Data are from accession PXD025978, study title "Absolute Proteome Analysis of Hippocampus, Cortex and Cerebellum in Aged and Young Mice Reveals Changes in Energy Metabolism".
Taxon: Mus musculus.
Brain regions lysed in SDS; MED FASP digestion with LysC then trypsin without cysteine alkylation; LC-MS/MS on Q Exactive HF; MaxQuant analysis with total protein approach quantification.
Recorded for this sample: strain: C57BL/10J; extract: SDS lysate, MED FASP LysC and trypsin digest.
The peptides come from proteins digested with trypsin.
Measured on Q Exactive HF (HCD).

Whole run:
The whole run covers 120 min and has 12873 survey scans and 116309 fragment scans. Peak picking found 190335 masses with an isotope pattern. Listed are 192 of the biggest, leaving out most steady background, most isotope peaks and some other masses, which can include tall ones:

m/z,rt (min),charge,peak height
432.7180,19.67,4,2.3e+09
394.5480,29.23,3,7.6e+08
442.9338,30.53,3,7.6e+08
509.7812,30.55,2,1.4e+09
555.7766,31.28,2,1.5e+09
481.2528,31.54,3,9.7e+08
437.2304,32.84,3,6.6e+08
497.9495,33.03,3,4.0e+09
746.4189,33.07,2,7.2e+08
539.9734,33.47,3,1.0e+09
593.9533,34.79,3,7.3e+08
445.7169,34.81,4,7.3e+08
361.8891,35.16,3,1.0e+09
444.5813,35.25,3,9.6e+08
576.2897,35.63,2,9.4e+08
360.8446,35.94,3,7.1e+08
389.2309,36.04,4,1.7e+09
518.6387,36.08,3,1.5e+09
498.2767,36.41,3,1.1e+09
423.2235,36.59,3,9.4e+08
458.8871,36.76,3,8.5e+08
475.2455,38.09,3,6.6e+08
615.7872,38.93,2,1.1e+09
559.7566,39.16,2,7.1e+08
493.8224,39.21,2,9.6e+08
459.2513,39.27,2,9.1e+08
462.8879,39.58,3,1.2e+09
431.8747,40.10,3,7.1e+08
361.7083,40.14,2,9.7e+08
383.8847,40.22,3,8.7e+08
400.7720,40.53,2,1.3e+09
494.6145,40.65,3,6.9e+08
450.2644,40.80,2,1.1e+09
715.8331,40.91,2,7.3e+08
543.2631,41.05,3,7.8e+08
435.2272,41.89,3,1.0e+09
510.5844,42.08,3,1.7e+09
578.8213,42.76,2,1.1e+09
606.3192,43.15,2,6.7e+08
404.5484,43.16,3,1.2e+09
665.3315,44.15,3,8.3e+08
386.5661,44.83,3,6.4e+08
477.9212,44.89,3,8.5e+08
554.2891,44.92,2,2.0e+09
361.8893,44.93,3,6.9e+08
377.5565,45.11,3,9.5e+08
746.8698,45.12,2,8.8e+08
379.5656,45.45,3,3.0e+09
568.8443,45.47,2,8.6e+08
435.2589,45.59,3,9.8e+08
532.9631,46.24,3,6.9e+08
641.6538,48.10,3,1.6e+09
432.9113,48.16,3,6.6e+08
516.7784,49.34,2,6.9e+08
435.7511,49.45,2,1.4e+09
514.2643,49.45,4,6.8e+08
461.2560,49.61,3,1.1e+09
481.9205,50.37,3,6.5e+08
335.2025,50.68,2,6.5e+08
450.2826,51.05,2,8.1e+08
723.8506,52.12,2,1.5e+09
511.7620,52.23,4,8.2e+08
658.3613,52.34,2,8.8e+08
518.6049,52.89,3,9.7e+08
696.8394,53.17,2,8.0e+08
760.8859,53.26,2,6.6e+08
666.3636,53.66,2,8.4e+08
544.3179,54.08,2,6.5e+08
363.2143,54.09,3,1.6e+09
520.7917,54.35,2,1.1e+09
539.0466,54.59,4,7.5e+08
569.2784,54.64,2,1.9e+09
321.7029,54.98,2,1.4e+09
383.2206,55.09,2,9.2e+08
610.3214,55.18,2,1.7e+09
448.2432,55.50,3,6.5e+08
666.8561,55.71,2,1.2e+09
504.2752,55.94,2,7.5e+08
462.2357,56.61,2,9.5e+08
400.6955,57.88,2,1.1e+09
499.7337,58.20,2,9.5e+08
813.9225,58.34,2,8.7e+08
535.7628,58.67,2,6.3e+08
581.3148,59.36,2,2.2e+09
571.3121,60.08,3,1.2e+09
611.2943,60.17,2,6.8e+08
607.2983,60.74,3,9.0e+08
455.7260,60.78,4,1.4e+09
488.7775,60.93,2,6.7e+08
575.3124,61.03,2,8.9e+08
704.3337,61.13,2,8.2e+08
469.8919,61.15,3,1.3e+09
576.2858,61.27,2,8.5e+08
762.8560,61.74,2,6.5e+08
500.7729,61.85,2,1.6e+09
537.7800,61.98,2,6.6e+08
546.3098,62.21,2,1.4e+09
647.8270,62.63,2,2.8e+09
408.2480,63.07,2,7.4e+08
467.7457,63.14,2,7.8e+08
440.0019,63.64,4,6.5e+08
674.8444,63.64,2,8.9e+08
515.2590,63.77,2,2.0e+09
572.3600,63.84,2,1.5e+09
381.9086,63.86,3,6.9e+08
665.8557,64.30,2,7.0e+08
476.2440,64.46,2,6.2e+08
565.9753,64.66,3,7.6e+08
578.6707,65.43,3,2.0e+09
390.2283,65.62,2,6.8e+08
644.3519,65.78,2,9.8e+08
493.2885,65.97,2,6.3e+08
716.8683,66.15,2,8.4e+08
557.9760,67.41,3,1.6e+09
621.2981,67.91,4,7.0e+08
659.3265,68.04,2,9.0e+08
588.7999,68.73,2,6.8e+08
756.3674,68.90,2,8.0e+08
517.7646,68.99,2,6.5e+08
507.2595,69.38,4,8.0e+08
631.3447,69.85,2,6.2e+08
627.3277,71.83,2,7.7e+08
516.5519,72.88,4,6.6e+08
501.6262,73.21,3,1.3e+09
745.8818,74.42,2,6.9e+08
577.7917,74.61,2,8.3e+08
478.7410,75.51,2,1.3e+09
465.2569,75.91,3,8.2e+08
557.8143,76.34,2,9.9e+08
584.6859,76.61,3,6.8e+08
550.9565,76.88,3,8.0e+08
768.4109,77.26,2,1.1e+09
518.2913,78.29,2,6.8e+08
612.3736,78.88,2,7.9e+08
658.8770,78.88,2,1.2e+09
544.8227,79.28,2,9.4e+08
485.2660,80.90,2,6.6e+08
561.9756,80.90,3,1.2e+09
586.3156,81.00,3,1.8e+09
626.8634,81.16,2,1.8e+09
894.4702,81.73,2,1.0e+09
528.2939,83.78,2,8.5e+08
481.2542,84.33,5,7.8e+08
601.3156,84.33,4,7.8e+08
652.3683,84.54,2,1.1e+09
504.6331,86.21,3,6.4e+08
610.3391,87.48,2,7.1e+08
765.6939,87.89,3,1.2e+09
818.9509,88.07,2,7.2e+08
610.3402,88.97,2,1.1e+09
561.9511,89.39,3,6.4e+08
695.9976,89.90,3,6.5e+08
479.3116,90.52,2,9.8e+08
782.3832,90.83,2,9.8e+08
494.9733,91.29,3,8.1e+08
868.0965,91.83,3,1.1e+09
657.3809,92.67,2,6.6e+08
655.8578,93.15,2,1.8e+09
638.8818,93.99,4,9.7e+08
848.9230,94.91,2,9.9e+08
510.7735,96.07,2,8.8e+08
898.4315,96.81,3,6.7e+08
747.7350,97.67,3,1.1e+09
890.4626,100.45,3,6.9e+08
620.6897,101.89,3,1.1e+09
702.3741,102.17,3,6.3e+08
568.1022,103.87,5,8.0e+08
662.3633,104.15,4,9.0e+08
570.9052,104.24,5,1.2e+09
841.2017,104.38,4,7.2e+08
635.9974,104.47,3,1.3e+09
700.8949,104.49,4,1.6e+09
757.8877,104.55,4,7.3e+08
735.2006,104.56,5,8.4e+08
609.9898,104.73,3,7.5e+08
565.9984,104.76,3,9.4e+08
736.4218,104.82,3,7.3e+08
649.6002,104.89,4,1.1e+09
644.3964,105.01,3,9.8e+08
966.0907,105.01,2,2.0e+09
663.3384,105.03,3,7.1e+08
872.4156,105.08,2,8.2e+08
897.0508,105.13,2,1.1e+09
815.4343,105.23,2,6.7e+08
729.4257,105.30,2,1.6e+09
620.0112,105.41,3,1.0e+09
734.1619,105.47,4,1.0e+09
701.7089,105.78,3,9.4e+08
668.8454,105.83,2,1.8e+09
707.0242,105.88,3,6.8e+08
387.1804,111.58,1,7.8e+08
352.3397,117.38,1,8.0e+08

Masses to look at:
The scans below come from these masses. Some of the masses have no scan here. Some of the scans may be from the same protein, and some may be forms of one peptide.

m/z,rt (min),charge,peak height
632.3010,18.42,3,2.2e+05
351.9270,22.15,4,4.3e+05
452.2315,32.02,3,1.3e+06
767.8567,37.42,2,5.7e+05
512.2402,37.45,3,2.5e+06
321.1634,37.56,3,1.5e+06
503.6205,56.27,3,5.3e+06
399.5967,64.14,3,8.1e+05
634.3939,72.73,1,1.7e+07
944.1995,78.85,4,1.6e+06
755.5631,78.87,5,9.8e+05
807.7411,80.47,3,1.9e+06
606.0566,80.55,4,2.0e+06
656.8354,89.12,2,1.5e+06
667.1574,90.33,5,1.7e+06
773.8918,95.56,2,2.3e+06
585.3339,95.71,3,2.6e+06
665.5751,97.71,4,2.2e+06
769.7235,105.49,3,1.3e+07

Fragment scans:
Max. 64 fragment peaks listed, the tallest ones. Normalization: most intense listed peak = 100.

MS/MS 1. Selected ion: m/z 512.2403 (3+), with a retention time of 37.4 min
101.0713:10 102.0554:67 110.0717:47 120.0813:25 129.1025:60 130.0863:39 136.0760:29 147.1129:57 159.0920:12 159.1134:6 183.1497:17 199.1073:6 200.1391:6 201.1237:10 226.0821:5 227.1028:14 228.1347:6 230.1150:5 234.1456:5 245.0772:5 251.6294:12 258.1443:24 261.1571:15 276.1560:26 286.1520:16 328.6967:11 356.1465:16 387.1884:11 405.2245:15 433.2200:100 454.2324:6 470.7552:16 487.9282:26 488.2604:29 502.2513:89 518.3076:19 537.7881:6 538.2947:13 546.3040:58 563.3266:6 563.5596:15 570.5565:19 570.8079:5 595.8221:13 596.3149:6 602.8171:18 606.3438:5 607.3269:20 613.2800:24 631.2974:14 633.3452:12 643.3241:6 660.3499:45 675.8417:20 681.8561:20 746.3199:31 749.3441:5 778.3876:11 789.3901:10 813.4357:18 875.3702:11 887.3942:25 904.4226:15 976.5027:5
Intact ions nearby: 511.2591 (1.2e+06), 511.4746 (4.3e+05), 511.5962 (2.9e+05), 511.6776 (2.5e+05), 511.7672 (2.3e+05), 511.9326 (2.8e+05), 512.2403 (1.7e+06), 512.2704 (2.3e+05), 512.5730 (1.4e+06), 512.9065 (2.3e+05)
Matches:
- REFLNEDEPEEK | 99%
From: Cyclin-dependent kinase 19 (Cdk19, Q8BWD8)
Fragment annotation: 102.0554 is imm(E), 120.0813 is imm(F), 129.1025 is y1-H2O, 130.0863 is y1-NH3, 147.1129 is y1, 199.1073 is internal EP-CO, 200.1391 is internal LN-CO, 227.1028 is internal EP, 228.1347 is internal LN, 245.0772 is internal ED, 251.6294 is y4 2+, 258.1443 is y2-H2O, 276.1560 is y2, 286.1520 is b2, 356.1465 is internal EPE, 387.1884 is y3-H2O, 405.2245 is a3, 433.2200 is b3, 502.2513 is y4, 518.3076 is a4, 546.3040 is b4, 613.2800 is y5-H2O, 631.2974 is y5, 643.3241 is b5-NH3, 660.3499 is b5, 746.3199 is y6, 789.3901 is b6, 875.3702 is y7, 887.3942 is b7-NH3, 904.4226 is b7

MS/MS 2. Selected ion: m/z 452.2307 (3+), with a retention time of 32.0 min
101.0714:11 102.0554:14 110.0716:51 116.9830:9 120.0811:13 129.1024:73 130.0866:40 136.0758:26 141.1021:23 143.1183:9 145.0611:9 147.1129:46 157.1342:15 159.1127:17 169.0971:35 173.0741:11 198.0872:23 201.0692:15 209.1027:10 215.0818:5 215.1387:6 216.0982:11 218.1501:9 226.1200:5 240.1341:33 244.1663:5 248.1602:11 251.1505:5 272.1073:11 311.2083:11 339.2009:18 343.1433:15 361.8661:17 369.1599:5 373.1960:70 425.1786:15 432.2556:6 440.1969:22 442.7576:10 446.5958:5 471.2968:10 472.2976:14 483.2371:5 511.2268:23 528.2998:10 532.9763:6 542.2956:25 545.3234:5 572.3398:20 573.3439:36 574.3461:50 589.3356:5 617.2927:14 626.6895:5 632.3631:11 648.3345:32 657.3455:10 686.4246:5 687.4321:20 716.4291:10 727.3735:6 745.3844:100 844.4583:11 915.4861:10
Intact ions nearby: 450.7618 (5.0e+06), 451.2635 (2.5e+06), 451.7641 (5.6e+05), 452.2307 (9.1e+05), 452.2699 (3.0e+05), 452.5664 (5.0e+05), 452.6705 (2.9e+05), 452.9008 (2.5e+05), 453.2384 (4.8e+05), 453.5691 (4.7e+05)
Matches:
- APCPAAVPSEERK | 99%
From: Phosphopantothenoylcysteine decarboxylase (Ppcdc, Q8BZB2)
Fragment annotation: 102.0554 is imm(E), 129.1024 is y1-H2O, 130.0866 is y1-NH3, 141.1021 is a2, 147.1129 is y1, 169.0971 is b2, 240.1341 is internal PAA, 272.1073 is b3, 339.2009 is internal PAAV, 343.1433 is internal CPAA, 361.8661 is y10 3+, 369.1599 is b4, 373.1960 is y6 2+, 432.2556 is y3, 440.1969 is b5, 483.2371 is a6, 511.2268 is b6, 542.2956 is y10 2+, 648.3345 is y5, 727.3735 is y6-H2O, 745.3844 is y6, 844.4583 is y7, 915.4861 is y8

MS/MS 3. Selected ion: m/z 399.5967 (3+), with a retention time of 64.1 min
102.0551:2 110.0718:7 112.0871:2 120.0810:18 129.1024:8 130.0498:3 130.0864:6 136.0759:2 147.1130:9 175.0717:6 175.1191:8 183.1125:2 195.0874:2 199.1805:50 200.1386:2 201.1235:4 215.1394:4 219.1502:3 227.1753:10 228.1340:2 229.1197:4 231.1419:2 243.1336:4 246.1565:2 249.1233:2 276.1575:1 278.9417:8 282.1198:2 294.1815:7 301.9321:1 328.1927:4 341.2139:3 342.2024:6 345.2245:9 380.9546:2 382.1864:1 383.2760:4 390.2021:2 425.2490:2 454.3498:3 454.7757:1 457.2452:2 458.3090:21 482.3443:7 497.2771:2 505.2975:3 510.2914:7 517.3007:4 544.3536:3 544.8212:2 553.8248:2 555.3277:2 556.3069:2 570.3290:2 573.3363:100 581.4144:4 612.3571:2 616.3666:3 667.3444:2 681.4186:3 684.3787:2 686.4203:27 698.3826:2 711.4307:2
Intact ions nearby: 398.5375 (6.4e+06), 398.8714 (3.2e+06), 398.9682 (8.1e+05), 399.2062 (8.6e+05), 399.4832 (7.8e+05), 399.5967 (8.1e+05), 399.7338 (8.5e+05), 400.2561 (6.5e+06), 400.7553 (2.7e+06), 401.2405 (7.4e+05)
Matches:
- RILVVVLQEK | 90%
From: BCAS3 microtubule associated cell migration factor (Bcas3, Q8CCN5)
Fragment annotation: 102.0551 is imm(E), 112.0871 is imm(R-NH3), 129.1024 is y1-H2O, 130.0864 is y1-NH3, 147.1130 is y1, 276.1575 is y2, 383.2760 is b3, 454.3498 is a4, 482.3443 is b4, 517.3007 is y4, 581.4144 is b5, 616.3666 is y5

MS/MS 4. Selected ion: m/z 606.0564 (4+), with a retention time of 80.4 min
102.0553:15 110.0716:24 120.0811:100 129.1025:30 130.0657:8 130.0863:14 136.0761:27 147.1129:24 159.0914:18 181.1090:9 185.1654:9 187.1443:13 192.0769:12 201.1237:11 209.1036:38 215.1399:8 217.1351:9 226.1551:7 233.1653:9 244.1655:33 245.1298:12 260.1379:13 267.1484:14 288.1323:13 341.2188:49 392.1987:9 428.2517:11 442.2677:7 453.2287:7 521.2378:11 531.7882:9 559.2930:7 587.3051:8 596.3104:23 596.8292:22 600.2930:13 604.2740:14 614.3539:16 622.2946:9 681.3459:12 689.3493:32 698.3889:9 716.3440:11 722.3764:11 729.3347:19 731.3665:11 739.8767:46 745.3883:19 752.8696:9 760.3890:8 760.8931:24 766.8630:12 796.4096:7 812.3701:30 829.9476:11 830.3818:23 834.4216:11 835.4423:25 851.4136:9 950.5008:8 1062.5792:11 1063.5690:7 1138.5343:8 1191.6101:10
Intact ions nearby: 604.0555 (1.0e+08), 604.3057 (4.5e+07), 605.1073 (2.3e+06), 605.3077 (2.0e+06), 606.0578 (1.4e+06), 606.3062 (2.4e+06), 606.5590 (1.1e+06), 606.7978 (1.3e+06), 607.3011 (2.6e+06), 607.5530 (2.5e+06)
Matches:
- AHPFFETITWENLHQQTPPK | 99%
From: 3-phosphoinositide-dependent protein kinase 1 (Pdpk1, Q9Z2A0)
Fragment annotation: 102.0553 is imm(E), 110.0716 is imm(H), 120.0811 is imm(F), 129.1025 is y1-H2O, 130.0863 is y1-NH3, 147.1129 is y1, 159.0914 is imm(W), 181.1090 is a2, 187.1443 is internal TI-CO, 209.1036 is b2, 215.1399 is internal TI, 217.1351 is internal PF-CO, 226.1551 is y2-H2O, 244.1655 is y2, 245.1298 is internal PF, 260.1379 is internal TW-CO, 288.1323 is internal TW, 341.2188 is y3, 392.1987 is internal PFF, 442.2677 is y4, 453.2287 is b4, 521.2378 is internal PFFE, 531.7882 is y9 2+, 587.3051 is y10-H2O 2+, 596.3104 is y10 2+, 600.2930 is b5, 689.3493 is y11 2+, 698.3889 is y6, 729.3347 is b6, 731.3665 is y12-NH3 2+, 739.8767 is y12 2+, 796.4096 is y13 2+, 812.3701 is b7-H2O, 830.3818 is b7, 835.4423 is y7, 1062.5792 is y9, 1191.6101 is y10

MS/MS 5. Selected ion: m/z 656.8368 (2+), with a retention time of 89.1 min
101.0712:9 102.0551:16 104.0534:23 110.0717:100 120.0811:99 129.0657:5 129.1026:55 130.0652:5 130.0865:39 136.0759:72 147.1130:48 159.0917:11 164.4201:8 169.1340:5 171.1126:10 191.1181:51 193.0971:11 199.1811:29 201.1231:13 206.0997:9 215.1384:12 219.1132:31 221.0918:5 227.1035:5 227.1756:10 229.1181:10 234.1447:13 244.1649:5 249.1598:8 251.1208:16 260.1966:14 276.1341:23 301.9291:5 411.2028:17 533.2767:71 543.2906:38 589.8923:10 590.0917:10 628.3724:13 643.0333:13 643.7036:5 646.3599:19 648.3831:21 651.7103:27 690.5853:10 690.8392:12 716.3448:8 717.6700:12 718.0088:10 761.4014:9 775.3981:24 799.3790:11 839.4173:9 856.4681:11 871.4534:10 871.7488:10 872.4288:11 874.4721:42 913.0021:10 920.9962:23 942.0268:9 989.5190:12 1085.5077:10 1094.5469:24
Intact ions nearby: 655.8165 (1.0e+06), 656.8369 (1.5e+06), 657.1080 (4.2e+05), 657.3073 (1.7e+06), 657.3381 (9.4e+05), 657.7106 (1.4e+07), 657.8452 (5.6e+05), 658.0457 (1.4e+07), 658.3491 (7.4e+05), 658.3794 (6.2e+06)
Matches:
- AFGYVEIPCVSK | 99%
From: Phosphopantothenoylcysteine decarboxylase (Ppcdc, Q8BZB2)
Fragment annotation: 102.0551 is imm(E), 120.0811 is imm(F), 129.1026 is y1-H2O, 130.0865 is y1-NH3, 136.0759 is imm(Y), 147.1130 is y1, 191.1181 is a2, 193.0971 is internal GY-CO, 201.1231 is internal VE-CO, 219.1132 is b2, 221.0918 is internal GY, 229.1181 is internal VE, 234.1447 is y2, 276.1341 is b3, 533.2767 is y5, 646.3599 is y6, 775.3981 is y7, 856.4681 is y8-H2O, 874.4721 is y8, 1094.5469 is y10

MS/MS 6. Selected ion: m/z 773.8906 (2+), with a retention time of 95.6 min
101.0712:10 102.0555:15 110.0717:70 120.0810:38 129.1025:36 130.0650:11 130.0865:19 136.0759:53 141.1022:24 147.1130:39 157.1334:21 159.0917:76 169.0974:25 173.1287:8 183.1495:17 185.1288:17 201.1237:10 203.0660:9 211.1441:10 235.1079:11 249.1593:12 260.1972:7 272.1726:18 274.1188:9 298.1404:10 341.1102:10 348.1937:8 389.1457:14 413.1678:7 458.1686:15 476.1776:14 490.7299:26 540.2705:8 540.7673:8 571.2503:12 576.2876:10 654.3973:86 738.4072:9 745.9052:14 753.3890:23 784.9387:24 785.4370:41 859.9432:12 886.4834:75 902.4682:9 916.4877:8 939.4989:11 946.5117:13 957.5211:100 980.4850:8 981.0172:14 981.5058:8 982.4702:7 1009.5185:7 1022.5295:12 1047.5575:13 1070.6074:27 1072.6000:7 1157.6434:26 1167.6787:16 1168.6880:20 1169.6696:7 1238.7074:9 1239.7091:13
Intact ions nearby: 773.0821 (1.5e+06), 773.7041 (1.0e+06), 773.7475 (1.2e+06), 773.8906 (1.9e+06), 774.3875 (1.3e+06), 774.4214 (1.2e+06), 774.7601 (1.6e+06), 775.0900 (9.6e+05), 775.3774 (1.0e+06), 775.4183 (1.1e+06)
Matches:
- SDWSLATMPTALPR isolated at M+1 | 99%
From: Protein sprouty homolog 3 (Spry3, Q3UUD2)
Fragment annotation: 159.0917 is imm(W), 203.0660 is b2, 272.1726 is y2, 389.1457 is b3, 458.1686 is b4-H2O, 476.1776 is b4, 571.2503 is b5-H2O, 654.3973 is y6, 785.4370 is y7, 886.4834 is y8, 939.4989 is y9-H2O, 957.5211 is y9, 1070.6074 is y10, 1157.6434 is y11

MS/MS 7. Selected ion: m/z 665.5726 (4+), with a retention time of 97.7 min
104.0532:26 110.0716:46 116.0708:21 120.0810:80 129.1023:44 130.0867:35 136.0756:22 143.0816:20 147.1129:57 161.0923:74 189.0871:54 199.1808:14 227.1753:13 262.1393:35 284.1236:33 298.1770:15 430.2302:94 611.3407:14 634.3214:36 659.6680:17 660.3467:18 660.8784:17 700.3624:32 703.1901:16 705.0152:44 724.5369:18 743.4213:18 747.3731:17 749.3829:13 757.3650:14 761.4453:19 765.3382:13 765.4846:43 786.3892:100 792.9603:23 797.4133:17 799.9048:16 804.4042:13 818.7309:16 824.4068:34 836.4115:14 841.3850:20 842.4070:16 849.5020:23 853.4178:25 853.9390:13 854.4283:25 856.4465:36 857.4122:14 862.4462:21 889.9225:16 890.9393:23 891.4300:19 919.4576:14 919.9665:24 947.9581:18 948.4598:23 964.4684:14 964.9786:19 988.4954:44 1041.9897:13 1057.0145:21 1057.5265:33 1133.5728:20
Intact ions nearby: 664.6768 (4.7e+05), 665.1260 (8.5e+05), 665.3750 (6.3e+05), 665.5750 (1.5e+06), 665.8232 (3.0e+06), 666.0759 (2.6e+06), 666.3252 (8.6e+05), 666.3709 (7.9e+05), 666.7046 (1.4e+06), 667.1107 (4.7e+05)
Matches:
- TSNPFHHDQLDRIFSVMGFPADK | 99%
From: Cyclin-dependent kinase 19 (Cdk19, Q8BWD8)
Fragment annotation: 104.0532 is imm(M), 110.0716 is imm(H), 120.0810 is imm(F), 129.1023 is y1-H2O, 130.0867 is y1-NH3, 147.1129 is y1, 161.0923 is a2, 189.0871 is b2, 262.1393 is y2, 284.1236 is internal PAD, 430.2302 is y4, 634.3214 is y6, 705.0152 is y18 3+, 786.3892 is y20 3+, 824.4068 is y21 3+, 853.4178 is y22 3+, 853.9390 is y15-NH3 2+, 862.4462 is y15 2+, 889.9225 is b15-NH3 2+, 919.9665 is y16 2+, 947.9581 is b16 2+, 948.4598 is b16 2+ 13C, 988.4954 is y17 2+, 1041.9897 is b18 2+, 1057.0145 is y18 2+

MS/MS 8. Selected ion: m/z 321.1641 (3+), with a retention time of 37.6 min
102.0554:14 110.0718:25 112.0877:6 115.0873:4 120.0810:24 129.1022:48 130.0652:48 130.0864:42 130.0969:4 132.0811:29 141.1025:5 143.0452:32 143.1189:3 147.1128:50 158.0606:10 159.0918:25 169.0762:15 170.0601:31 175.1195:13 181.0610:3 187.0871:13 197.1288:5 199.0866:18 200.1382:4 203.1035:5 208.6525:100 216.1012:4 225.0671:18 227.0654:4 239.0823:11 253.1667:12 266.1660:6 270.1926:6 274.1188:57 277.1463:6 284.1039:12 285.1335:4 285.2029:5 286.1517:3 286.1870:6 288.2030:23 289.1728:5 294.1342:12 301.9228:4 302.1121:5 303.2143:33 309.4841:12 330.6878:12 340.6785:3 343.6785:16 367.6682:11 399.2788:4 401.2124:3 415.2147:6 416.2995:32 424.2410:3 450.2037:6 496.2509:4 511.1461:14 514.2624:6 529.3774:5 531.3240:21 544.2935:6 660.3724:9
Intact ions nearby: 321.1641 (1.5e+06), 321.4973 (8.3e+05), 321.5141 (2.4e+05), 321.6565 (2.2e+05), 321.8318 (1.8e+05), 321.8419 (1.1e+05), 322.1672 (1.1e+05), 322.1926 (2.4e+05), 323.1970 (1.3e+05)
Matches:
- DWEDIRK | 99%
From: Cyclin-dependent kinase 19 (Cdk19, Q8BWD8)
Fragment annotation: 102.0554 is imm(E), 112.0877 is imm(R-NH3), 129.1022 is y1-H2O, 130.0864 is y1-NH3, 147.1128 is y1, 159.0918 is imm(W), 200.1382 is y3-NH3 2+, 208.6525 is y3 2+, 266.1660 is y4 2+, 270.1926 is internal IR, 274.1188 is a2, 284.1039 is b2-H2O, 285.2029 is y2-H2O, 286.1870 is y2-NH3, 302.1121 is b2, 303.2143 is y2, 330.6878 is y5 2+, 415.2147 is y6-NH3 2+, 416.2995 is y3, 514.2624 is internal EDIR, 531.3240 is y4, 660.3724 is y5

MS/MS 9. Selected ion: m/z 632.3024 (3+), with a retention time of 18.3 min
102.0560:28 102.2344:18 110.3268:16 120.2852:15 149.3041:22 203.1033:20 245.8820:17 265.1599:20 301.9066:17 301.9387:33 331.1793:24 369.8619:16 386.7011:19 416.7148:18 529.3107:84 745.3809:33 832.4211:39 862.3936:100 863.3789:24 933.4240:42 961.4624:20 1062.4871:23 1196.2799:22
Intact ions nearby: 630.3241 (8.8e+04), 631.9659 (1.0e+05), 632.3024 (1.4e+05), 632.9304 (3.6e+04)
Matches:
- RSLTSSDDAESSEPERK isolated at M+1 | 90%
From: Biorientation of chromosomes in cell division protein 1-like 1 (Bod1l, E9Q6J5)
Fragment annotation: 102.0560 is imm(E), 265.1599 is y4 2+, 416.7148 is y7 2+, 529.3107 is y4, 745.3809 is y6, 832.4211 is y7, 862.3936 is b8, 933.4240 is b9, 961.4624 is y8, 1062.4871 is b10

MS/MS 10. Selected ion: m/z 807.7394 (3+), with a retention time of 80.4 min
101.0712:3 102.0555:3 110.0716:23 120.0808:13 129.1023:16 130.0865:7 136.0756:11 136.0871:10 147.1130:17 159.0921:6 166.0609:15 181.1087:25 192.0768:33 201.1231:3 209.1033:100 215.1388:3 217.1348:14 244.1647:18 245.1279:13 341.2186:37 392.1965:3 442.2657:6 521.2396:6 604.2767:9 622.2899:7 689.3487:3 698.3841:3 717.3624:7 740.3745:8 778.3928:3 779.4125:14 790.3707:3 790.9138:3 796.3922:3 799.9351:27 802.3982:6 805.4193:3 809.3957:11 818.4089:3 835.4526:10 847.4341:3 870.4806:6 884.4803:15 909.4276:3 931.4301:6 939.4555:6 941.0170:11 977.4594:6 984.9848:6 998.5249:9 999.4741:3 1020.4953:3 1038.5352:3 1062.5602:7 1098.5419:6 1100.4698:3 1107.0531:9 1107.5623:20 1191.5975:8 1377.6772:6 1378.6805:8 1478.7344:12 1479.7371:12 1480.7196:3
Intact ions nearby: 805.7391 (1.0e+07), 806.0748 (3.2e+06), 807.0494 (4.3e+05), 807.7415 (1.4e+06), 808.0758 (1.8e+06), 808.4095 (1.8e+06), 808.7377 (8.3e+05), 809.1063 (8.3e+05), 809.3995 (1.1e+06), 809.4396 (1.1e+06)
The same neutral mass as scan 4, at another charge and at about the same time. The peaks in common include that scan's y2, y3, y4, y6, y7, y9, y10 and y11 2+.
Matches:
- AHPFFETITWENLHQQTPPK | 99%
From: 3-phosphoinositide-dependent protein kinase 1 (Pdpk1, Q9Z2A0)
Fragment annotation: 101.0712 is imm(Q), 102.0555 is imm(E), 110.0716 is imm(H), 120.0808 is imm(F), 129.1023 is y1-H2O, 130.0865 is y1-NH3, 147.1130 is y1, 159.0921 is imm(W), 181.1087 is a2, 209.1033 is b2, 215.1388 is internal TI, 217.1348 is internal PF-CO, 244.1647 is y2, 245.1279 is internal PF, 341.2186 is y3, 392.1965 is internal PFF, 442.2657 is y4, 521.2396 is internal PFFE, 622.2899 is internal PFFET, 689.3487 is y11 2+, 698.3841 is y6, 818.4089 is y7-NH3, 835.4526 is y7, 984.9848 is y16 2+, 1062.5602 is y9, 1098.5419 is y18-NH3 2+, 1107.0531 is y18 2+, 1107.5623 is y18 2+ 13C, 1191.5975 is y10, 1377.6772 is y11, 1378.6805 is y11 13C, 1478.7344 is y12, 1479.7371 is y12 13C

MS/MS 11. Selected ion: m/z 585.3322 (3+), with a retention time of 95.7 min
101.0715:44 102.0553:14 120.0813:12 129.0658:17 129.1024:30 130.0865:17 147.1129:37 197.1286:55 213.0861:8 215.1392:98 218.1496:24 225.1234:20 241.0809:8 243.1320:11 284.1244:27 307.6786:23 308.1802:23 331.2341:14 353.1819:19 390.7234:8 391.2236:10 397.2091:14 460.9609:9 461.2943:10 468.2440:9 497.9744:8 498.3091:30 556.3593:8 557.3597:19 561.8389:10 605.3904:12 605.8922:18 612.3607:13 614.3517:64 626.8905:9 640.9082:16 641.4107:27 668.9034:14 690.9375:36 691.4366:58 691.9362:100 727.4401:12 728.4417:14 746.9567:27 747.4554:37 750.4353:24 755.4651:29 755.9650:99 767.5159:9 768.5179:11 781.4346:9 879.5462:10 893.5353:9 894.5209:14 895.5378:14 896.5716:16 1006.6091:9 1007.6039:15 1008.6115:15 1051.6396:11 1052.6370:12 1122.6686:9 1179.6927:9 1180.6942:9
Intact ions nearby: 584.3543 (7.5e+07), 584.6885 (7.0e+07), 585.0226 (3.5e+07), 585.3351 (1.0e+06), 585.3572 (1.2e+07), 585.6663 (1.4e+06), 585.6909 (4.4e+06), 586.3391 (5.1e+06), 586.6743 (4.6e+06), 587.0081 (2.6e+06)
Matches: unassigned

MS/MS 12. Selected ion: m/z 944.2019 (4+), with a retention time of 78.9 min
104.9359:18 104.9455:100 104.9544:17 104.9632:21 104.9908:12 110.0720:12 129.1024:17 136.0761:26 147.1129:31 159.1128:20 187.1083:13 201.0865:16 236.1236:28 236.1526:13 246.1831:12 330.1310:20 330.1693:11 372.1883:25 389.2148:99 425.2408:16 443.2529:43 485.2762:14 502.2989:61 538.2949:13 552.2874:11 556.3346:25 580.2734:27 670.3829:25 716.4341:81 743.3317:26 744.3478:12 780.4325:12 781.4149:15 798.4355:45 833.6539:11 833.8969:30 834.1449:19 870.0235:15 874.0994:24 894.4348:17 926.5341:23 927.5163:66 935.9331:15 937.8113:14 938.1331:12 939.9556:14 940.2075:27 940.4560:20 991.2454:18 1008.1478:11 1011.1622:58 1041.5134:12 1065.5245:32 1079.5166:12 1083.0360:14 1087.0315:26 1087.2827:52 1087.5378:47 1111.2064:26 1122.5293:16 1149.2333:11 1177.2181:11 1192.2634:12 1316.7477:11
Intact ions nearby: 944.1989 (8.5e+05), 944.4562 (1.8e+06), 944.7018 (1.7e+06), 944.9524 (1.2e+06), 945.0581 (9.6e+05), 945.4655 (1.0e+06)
Matches:
- AEELHYPQGEHRADYDREALLGVQEDVDEYVK | 90%
From: Reticulocalbin-2 (Rcn2, Q8BP92)
Fragment annotation: 110.0720 is imm(H), 129.1024 is y1-H2O, 136.0761 is imm(Y), 147.1129 is y1, 201.0865 is b2, 246.1831 is y2, 330.1310 is b3, 538.2949 is y4, 580.2734 is b5, 743.3317 is b6, 874.0994 is y22 3+, 939.9556 is parent-NH3 4+, 940.2075 is parent-NH3 4+ 13C, 940.4560 is parent-NH3 4+ 13C2, 1008.1478 is b26 3+, 1011.1622 is y26 3+, 1065.5245 is y27 3+, 1079.5166 is b28 3+, 1111.2064 is y28 3+, 1122.5293 is b29 3+

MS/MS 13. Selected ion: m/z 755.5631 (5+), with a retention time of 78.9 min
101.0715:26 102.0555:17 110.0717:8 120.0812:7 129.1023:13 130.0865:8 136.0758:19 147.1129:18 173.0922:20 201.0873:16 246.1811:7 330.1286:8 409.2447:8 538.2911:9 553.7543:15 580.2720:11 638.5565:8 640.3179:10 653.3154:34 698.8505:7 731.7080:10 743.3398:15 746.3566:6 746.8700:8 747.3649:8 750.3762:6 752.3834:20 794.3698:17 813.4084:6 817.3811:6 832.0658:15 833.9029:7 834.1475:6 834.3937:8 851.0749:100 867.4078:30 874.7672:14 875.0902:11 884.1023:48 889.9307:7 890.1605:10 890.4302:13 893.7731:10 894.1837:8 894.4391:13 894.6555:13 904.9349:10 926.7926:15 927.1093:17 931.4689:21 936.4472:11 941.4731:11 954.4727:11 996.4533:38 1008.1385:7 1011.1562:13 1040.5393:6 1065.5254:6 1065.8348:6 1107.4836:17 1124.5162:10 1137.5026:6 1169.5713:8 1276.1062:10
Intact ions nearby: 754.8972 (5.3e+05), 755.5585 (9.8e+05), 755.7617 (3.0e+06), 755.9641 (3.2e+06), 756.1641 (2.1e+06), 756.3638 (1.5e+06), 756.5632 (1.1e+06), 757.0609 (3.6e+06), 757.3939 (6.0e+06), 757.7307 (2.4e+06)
Same neutral mass as scan 12, in a different charge state and at about the same time. Shared peaks include scan 12's b3, b5, b6, b26 3+, y1, y2, y4 and y26 3+.
Matches:
- AEELHYPQGEHRADYDREALLGVQEDVDEYVK | 99%
From: Reticulocalbin-2 (Rcn2, Q8BP92)
Fragment annotation: 101.0715 is imm(Q), 102.0555 is imm(E), 110.0717 is imm(H), 129.1023 is y1-H2O, 130.0865 is y1-NH3, 136.0758 is imm(Y), 147.1129 is y1, 173.0922 is a2, 201.0873 is b2, 246.1811 is y2, 330.1286 is b3, 409.2447 is y3, 538.2911 is y4, 553.7543 is y9-H2O 2+, 580.2720 is b5, 653.3154 is y5, 743.3398 is b6, 752.3834 is y6, 794.3698 is b20 3+, 817.3811 is b14 2+, 832.0658 is b21 3+, 851.0749 is b22 3+, 867.4078 is y7, 884.1023 is b23 3+, 926.7926 is b24 3+, 996.4533 is y8, 1008.1385 is b26 3+, 1011.1562 is y26 3+, 1107.4836 is y9-NH3, 1124.5162 is y9, 1137.5026 is b10-NH3, 1276.1062 is b22 2+

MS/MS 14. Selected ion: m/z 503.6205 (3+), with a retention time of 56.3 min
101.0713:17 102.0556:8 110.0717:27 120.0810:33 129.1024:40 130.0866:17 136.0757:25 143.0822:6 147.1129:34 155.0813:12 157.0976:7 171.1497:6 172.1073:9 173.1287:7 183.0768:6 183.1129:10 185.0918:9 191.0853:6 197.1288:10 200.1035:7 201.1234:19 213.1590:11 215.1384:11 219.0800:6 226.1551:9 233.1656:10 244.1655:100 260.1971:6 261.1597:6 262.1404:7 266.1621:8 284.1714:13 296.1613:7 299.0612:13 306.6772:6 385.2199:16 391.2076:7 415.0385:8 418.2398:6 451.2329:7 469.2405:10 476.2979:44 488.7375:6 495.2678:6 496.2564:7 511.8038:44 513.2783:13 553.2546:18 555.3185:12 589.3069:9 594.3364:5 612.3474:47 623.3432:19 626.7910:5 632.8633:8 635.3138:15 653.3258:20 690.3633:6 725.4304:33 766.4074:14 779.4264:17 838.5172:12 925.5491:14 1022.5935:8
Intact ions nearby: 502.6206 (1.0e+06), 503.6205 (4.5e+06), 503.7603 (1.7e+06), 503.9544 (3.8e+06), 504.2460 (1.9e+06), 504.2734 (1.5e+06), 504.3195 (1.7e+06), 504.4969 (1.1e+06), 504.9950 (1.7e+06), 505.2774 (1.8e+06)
Matches:
- QALSSPSLIVQTHK | 99%
From: Protein sprouty homolog 3 (Spry3, Q3UUD2)
Fragment annotation: 101.0713 is a1, 110.0717 is imm(H), 129.1024 is y1-H2O, 130.0866 is y1-NH3, 147.1129 is y1, 157.0976 is internal SP-CO, 172.1073 is a2, 173.1287 is internal LS-CO, 183.0768 is b2-NH3, 183.1129 is internal LS-H2O, 185.0918 is internal SP, 200.1035 is b2, 201.1234 is internal LS, 213.1590 is internal IV, 266.1621 is y2-H2O, 284.1714 is y2, 296.1613 is b3-NH3, 306.6772 is y5 2+, 385.2199 is y3, 469.2405 is b5-H2O, 495.2678 is y4-H2O, 496.2564 is y4-NH3, 511.8038 is y9 2+, 513.2783 is y4, 555.3185 is y10 2+, 594.3364 is y5-H2O, 612.3474 is y5, 653.3258 is b7-H2O, 725.4304 is y6, 766.4074 is b8-H2O, 838.5172 is y7, 925.5491 is y8, 1022.5935 is y9

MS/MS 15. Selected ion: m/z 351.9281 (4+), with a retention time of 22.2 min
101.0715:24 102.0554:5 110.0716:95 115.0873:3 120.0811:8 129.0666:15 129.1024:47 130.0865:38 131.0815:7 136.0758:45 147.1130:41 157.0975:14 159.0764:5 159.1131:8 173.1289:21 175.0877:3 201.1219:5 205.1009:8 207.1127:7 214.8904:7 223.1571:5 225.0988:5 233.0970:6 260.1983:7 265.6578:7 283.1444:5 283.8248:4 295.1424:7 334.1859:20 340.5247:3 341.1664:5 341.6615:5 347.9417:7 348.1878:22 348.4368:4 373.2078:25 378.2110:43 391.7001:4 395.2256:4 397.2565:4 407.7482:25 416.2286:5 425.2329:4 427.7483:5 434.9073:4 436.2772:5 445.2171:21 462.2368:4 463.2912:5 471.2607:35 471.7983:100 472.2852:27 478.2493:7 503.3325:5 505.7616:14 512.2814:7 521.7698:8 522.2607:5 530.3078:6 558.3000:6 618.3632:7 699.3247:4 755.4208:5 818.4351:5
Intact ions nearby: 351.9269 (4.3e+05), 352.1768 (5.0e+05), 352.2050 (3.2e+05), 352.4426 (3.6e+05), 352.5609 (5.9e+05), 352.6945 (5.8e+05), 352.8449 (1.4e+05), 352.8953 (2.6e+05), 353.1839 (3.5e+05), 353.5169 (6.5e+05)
Matches:
- GAAYSHAEDSIRK | 98%
From: 2-hydroxyacyl-CoA lyase 1 (Hacl1, Q9QXE0)
Fragment annotation: 101.0715 is a2, 102.0554 is imm(E), 110.0716 is imm(H), 129.0666 is b2, 129.1024 is y1-H2O, 130.0865 is y1-NH3, 136.0758 is imm(Y), 147.1130 is y1, 478.2493 is y8 2+, 503.3325 is y4, 521.7698 is y9 2+, 618.3632 is y5, 818.4351 is y7

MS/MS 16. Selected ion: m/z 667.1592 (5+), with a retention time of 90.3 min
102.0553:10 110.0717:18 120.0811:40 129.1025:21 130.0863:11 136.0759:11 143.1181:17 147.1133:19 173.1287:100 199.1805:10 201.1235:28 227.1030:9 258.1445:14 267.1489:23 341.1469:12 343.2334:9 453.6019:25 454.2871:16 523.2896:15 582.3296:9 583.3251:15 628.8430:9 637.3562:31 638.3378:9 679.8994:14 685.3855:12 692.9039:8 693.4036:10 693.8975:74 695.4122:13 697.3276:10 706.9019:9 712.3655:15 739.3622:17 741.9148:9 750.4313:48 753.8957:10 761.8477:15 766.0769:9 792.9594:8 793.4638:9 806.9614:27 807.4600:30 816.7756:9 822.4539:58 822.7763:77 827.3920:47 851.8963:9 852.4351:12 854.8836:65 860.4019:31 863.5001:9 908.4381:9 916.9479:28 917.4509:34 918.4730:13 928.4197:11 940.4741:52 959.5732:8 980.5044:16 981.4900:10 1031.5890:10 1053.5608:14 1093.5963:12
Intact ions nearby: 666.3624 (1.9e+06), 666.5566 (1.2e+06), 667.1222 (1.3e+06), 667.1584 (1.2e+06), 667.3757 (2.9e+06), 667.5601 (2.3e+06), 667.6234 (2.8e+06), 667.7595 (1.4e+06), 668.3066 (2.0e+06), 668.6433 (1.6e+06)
Matches:
- GIIHRDLKPENILLNEDMHIQITDFGTAK | 90%
From: 3-phosphoinositide-dependent protein kinase 1 (Pdpk1, Q9Z2A0)
Fragment annotation: 102.0553 is imm(E), 110.0717 is imm(H), 120.0811 is imm(F), 129.1025 is y1-H2O, 130.0863 is y1-NH3, 143.1181 is a2, 147.1133 is y1, 201.1235 is y2-NH3, 341.1469 is internal PEN, 523.2896 is y5, 628.8430 is b11-NH3 2+, 637.3562 is b11 2+, 685.3855 is b12-NH3 2+, 693.8975 is b12 2+, 739.3622 is y7, 750.4313 is b13 2+, 851.8963 is y15-NH3 2+, 852.4351 is y8, 860.4019 is y15 2+, 908.4381 is y16-NH3 2+, 916.9479 is y16 2+, 917.4509 is y16 2+ 13C, 980.5044 is y9, 1093.5963 is y10

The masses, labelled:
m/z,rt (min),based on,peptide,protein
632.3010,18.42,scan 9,RSLTSSDDAESSEPERK isolated at M+1,Bod1l
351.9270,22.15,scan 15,GAAYSHAEDSIRK,Hacl1
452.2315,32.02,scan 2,APCPAAVPSEERK,Ppcdc
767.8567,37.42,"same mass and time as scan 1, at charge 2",REFLNEDEPEEK,Cdk19
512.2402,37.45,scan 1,REFLNEDEPEEK,Cdk19
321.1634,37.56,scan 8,DWEDIRK,Cdk19
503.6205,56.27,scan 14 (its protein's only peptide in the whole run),QALSSPSLIVQTHK,Spry3 (rests on one peptide)
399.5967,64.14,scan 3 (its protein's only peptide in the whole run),RILVVVLQEK,Bcas3 (rests on one peptide)
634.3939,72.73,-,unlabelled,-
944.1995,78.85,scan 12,AEELHYPQGEHRADYDREALLGVQEDVDEYVK,Rcn2
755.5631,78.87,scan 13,AEELHYPQGEHRADYDREALLGVQEDVDEYVK,Rcn2
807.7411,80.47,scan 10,AHPFFETITWENLHQQTPPK,Pdpk1
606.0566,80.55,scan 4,AHPFFETITWENLHQQTPPK,Pdpk1
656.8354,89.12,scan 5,AFGYVEIPCVSK,Ppcdc
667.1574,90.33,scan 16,GIIHRDLKPENILLNEDMHIQITDFGTAK,Pdpk1
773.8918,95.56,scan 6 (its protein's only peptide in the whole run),SDWSLATMPTALPR isolated at M+1,Spry3 (rests on one peptide)
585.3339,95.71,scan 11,unlabelled,-
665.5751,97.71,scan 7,TSNPFHHDQLDRIFSVMGFPADK,Cdk19
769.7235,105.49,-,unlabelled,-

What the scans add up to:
- Scans 1, 7 and 8: 3 peptides of Cyclin-dependent kinase 19 (Cdk19, Q8BWD8). These scans cover residues 243-272 and 356-367 of its 501 residues.
- Scans 2 and 5: 2 peptides of Phosphopantothenoylcysteine decarboxylase (Ppcdc, Q8BZB2). These scans cover residues 5-17 and 158-169 of its 204 residues.
- Scans 4, 10 and 16: 2 peptides of 3-phosphoinositide-dependent protein kinase 1 (Pdpk1, Q9Z2A0). These scans cover residues 203-231 and 341-360 of its 559 residues.
- Scans 6 and 14: 2 peptides of Protein sprouty homolog 3 (Spry3, Q3UUD2). These scans cover residues 37-64 of its 288 residues.